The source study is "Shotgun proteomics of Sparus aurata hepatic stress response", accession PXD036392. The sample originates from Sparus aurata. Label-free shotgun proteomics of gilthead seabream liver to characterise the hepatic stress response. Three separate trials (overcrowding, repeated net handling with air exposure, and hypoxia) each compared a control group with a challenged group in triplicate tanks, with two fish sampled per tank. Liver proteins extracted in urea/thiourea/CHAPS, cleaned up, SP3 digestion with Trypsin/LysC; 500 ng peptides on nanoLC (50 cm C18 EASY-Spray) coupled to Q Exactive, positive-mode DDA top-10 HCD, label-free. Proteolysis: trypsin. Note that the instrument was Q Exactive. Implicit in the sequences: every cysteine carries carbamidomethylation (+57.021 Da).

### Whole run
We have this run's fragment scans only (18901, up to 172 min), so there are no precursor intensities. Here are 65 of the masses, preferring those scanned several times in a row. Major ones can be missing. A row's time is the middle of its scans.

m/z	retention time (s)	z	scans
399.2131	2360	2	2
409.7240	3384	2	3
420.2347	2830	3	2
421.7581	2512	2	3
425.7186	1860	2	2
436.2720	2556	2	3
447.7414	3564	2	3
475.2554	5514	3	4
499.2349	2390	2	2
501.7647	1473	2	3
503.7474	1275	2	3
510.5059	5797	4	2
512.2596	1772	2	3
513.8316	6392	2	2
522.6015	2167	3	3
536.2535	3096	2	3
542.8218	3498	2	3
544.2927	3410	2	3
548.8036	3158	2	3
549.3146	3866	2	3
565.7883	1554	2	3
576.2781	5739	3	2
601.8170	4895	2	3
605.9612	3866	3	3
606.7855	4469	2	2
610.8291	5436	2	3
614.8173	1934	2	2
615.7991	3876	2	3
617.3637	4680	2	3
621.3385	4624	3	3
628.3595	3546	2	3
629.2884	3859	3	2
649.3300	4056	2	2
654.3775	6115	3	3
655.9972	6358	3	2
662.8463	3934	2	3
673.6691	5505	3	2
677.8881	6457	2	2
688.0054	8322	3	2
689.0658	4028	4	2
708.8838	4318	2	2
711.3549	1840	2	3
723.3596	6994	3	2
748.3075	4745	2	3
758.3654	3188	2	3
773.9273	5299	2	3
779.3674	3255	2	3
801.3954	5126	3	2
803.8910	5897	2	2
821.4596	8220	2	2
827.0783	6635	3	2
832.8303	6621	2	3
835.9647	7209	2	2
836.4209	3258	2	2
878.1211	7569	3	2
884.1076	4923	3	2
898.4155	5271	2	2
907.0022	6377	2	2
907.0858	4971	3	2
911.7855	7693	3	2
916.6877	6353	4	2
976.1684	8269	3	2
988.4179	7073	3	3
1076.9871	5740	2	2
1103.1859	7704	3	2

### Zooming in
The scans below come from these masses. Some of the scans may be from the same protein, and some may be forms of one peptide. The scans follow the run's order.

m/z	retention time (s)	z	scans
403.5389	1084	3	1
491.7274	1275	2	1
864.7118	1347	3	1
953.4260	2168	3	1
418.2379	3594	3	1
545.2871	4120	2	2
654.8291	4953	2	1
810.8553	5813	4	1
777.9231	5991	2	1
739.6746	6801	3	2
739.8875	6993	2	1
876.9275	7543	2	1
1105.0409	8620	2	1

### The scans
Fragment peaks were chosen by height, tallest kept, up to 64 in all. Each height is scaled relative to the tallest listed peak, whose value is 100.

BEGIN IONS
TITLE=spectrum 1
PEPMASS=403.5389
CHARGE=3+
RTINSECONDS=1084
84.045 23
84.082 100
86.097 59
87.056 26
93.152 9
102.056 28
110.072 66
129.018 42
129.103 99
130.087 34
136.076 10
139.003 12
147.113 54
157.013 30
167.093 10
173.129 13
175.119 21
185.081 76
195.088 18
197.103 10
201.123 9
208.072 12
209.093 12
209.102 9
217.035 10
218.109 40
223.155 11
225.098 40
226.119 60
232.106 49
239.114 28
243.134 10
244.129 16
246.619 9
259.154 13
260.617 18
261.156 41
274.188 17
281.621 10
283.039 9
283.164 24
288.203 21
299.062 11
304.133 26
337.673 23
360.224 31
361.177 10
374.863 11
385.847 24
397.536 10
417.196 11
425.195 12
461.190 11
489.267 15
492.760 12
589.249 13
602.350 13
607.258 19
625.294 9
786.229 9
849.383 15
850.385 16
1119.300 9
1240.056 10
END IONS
Peptide candidates:
* SHTHGSLEVNK, probability 99%
Fragment matches: {"Imm-E-18": 84.045, "Imm-K-17": 84.082, "Imm-L/I": 86.097, "Imm-N": 87.056, "Imm-E": 102.056, "Imm-H": 110.072, "y1-18": 129.103, "y1-17": 130.087, "y1": 147.113, "a2": 197.103, "b2": 225.098, "b4^2": 232.106, "y2-17": 244.129, "b5^2": 260.617, "y2": 261.156, "b6^2": 304.133, "y3": 360.224, "p-18^3": 397.536, "b8^2": 425.195, "y4": 489.267, "y9^2": 492.760, "b6-18": 589.249, "y5": 602.350, "b6": 607.258, "b8": 849.383, "b8+i": 850.385}

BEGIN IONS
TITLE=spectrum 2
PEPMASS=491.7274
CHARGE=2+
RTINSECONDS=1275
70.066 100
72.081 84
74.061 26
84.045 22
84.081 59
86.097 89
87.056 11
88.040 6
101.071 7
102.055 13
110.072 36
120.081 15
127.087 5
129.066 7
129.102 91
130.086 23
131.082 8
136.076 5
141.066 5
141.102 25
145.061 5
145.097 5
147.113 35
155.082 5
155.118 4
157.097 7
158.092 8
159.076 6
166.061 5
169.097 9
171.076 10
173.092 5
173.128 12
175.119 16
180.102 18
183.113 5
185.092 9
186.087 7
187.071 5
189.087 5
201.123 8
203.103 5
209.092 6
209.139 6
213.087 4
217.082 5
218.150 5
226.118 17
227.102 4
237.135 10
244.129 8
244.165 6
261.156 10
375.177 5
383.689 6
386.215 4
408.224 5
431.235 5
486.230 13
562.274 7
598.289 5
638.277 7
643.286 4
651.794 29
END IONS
Peptide candidates:
* TDKDDFNK, probability 75%
Fragment matches: {"a1": 74.061, "Imm-K-17": 84.081, "Imm-N": 87.056, "Imm-D": 88.040, "Imm-F": 120.081, "y1-18": 129.102, "y1-17": 130.086, "y1": 147.113, "a2": 189.087, "b2": 217.082, "y2-17": 244.129, "y2": 261.156, "y6-17^2": 375.177, "y6^2": 383.689, "y3": 408.224, "y5": 638.277}

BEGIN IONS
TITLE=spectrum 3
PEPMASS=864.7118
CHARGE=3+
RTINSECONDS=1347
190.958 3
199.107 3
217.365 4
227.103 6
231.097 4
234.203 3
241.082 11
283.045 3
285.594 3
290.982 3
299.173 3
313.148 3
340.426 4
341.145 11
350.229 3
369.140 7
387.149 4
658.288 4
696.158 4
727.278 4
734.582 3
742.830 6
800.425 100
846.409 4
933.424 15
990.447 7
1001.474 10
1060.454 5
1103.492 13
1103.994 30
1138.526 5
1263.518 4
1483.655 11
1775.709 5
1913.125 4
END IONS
Peptide candidates:
* EEQPENPDAVSEEHGEQQQQQR, probability 90%
Fragment matches: {"a2": 231.097, "b2-18": 241.082, "PEN internal": 341.145, "b3-18": 369.140, "b3": 387.149, "b6": 727.278, "y16^2": 933.424, "y17^2": 990.447, "y8": 1001.474, "y19^2": 1103.492, "y19^2+i": 1103.994, "y9": 1138.526, "y12": 1483.655}

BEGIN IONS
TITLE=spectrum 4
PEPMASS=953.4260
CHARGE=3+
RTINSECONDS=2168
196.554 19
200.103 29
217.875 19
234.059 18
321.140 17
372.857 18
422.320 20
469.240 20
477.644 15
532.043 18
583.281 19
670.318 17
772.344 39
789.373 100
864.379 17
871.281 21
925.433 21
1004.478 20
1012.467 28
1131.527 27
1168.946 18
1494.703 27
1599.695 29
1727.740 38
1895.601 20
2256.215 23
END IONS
Peptide candidates:
* AQTSPASHEGSVSDSSAQPSSAPGSINNST, probability 60%
Fragment matches: {"b2": 200.103, "y3": 321.140, "PGSIN internal": 469.240, "PGSINN internal": 583.281, "y8-17": 772.344, "y8": 789.373, "b18^2": 864.379, "y12": 1131.527, "b17": 1599.695, "b18": 1727.740}

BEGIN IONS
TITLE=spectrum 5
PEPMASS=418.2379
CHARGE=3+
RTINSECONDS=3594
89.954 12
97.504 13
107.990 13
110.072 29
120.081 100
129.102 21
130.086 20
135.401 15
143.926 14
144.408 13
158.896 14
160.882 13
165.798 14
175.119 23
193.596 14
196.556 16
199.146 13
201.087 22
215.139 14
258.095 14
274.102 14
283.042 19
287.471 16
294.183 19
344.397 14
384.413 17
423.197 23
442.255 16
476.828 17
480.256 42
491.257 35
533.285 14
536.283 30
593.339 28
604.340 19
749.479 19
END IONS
Peptide candidates:
* HGDLLILNTTR, probability 99%
Fragment matches: {"Imm-H": 110.072, "y1": 175.119, "b4": 423.197, "y4": 491.257, "b5": 536.283, "y5": 604.340}

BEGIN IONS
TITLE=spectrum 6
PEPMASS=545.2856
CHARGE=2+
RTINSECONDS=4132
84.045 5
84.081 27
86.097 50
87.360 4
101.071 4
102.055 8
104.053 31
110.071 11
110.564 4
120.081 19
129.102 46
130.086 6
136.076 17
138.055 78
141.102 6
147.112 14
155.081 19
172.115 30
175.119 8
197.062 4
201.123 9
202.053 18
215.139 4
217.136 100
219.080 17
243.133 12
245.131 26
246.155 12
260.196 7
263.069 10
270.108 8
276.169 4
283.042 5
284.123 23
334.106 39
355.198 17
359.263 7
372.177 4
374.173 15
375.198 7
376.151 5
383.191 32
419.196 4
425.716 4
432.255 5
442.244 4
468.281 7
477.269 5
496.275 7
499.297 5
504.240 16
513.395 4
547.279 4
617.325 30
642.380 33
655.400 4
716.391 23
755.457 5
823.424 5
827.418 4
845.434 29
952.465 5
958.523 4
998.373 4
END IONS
Peptide candidates:
* MLEVIEEAR, probability 99%
Fragment matches: {"Imm-E-18": 84.045, "Imm-L/I": 86.097, "Imm-E": 102.055, "Imm-M": 104.053, "y1": 175.119, "a2": 217.136, "b2": 245.131, "y2": 246.155, "IEE internal": 372.177, "b3": 374.173, "y3": 375.198, "y4": 504.240, "y5": 617.325, "y6": 716.391, "y7-18": 827.418, "y7": 845.434, "y8": 958.523}

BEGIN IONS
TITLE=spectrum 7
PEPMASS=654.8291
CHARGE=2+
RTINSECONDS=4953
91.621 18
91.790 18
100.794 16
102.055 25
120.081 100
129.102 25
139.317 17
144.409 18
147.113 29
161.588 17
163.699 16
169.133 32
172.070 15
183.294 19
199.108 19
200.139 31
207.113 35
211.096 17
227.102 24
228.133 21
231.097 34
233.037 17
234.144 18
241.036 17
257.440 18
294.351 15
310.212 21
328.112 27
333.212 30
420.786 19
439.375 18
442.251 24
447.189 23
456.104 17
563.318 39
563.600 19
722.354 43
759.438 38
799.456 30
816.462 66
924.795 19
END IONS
Peptide candidates:
* EESFGPVMVVSK, probability 99%
Fragment matches: {"a1": 102.055, "Imm-F": 120.081, "y1-18": 129.102, "y1": 147.113, "a2": 231.097, "y2": 234.144, "b3-18": 328.112, "y3": 333.212, "y5": 563.318, "y7": 759.438, "y8": 816.462}

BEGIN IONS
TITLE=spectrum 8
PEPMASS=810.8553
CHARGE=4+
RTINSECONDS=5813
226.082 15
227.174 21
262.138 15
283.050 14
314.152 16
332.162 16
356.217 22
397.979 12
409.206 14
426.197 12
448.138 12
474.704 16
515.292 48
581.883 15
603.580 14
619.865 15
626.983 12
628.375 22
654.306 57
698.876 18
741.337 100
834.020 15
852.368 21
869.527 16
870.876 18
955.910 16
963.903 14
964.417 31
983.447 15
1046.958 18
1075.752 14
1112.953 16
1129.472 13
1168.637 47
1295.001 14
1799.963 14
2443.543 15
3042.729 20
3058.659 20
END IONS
Peptide candidates:
* MTVAHMWFDNQIHEADTTENQSGTSFDK, probability 90%
Fragment matches: {"y2": 262.138, "b3-18": 314.152, "b3": 332.162, "y3": 409.206, "y8-18^2": 426.197, "y6": 654.306, "y7": 741.337, "b21^3": 834.020, "y8-17": 852.368, "b14^2": 870.876, "b16^2": 963.903, "y9": 983.447, "b19^2": 1129.472}

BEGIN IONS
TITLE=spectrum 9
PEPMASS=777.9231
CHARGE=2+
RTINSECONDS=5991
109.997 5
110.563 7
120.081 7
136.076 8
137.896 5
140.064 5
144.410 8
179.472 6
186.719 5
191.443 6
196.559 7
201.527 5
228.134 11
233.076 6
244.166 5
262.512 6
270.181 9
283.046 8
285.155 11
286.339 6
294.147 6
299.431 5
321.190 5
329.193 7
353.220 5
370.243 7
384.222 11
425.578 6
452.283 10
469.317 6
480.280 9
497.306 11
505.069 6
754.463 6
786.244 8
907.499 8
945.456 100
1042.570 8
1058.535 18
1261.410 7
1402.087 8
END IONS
Peptide candidates:
* GVINILPGSGGMVGQR, probability 90%
Fragment matches: {"IN internal": 228.134, "b3": 270.181, "VGQ internal": 285.155, "b4": 384.222, "b5-17": 480.280, "b5": 497.306, "y10": 945.456, "y11": 1058.535}

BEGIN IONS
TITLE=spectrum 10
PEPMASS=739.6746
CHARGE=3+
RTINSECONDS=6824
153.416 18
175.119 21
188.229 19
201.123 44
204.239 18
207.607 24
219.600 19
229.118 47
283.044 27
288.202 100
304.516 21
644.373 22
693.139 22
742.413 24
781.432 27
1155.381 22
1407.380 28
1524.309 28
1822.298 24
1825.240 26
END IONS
Peptide candidates:
* EVVFNPEDDDFEHQLDLR, probability 90%
Fragment matches: {"y1": 175.119, "a2": 201.123, "b2": 229.118, "y2": 288.202, "y5": 644.373, "y6": 781.432}

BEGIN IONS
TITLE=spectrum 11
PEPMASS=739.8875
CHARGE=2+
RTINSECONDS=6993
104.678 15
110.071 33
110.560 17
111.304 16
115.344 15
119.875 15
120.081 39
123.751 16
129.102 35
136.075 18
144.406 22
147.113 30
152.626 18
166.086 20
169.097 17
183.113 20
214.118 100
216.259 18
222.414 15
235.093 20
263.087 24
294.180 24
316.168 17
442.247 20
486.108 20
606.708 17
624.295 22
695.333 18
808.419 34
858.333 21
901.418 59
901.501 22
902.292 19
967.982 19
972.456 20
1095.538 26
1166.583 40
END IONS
Peptide candidates:
* VNVAGMVLAGSADFK, probability 99%
Fragment matches: {"Imm-F": 120.081, "y1-18": 129.102, "y1": 147.113, "b2": 214.118, "y2": 294.180, "y6": 624.295, "y7": 695.333, "y8": 808.419, "y11": 1095.538, "y12": 1166.583}

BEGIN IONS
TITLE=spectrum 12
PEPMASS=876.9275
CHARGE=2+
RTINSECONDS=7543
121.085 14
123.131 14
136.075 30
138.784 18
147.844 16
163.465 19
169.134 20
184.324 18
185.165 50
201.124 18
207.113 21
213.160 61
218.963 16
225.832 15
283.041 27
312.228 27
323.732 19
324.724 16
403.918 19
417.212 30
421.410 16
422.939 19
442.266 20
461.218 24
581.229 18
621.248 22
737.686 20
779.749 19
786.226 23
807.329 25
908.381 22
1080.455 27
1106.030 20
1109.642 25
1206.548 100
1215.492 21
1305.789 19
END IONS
Peptide candidates:
* LVVVDFTATWCGPCK, probability 99%
Fragment matches: {"a2": 185.165, "b2": 213.160, "b3": 312.228, "y4": 461.218, "y5": 621.248, "y6": 807.329, "y7": 908.381, "y9": 1080.455}

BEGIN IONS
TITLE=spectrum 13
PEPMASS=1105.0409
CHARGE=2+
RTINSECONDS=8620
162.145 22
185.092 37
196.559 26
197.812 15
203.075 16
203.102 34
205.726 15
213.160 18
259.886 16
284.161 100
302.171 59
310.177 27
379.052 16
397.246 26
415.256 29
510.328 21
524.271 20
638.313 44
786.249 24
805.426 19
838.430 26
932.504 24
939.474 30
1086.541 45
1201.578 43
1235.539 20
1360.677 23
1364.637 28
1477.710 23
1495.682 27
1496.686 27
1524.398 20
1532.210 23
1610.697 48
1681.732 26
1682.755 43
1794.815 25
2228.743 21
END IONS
Peptide candidates:
* TTVLLADMYDFTTVNDVYK, probability 75%
Fragment matches: {"b2-18": 185.092, "b2": 203.102, "VL internal": 213.160, "b3-18": 284.161, "b3": 302.171, "y2": 310.177, "b4-18": 397.246, "b4": 415.256, "b5-18": 510.328, "y4": 524.271, "y5": 638.313, "y7": 838.430, "y8": 939.474, "y9": 1086.541, "y10": 1201.578, "y11": 1364.637, "y12": 1495.682, "y12+i": 1496.686, "y13": 1610.697, "y14": 1681.732, "y15": 1794.815}

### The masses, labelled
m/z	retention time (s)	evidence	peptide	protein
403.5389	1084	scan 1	SHTHGSLEVNK	AMDHD1
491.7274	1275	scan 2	TDKDDFNK (uncertain)	txnb, if the peptide is right
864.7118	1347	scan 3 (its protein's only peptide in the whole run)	EEQPENPDAVSEEHGEQQQQQR	GNL2 (rests on one peptide)
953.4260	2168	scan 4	AQTSPASHEGSVSDSSAQPSSAPGSINNST (uncertain)	GSK3A, if the peptide is right
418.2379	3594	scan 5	HGDLLILNTTR	AMDHD1
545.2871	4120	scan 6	MLEVIEEAR	AMDHD1
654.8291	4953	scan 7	EESFGPVMVVSK	ALDH1L2
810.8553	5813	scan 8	MTVAHMWFDNQIHEADTTENQSGTSFDK	ATP1A1
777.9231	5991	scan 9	GVINILPGSGGMVGQR	ALDH1L2
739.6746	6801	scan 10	EVVFNPEDDDFEHQLDLR	npm1a
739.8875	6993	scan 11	VNVAGMVLAGSADFK	ETF1
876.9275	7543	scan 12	LVVVDFTATWCGPCK	txnb
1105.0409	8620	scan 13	TTVLLADMYDFTTVNDVYK (uncertain)	-

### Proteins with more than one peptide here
- Scans 1, 5 and 6: 3 peptides of Probable imidazolonepropionase (AMDHD1, A0A671WWB4). These scans cover residues 169-177 and 377-398 of its 432 residues.
- Scans 7 and 9: 2 peptides of 10-formyltetrahydrofolate dehydrogenase (ALDH1L2, A0A671WGF7). These scans cover residues 642-657 and 824-835 of its 923 residues.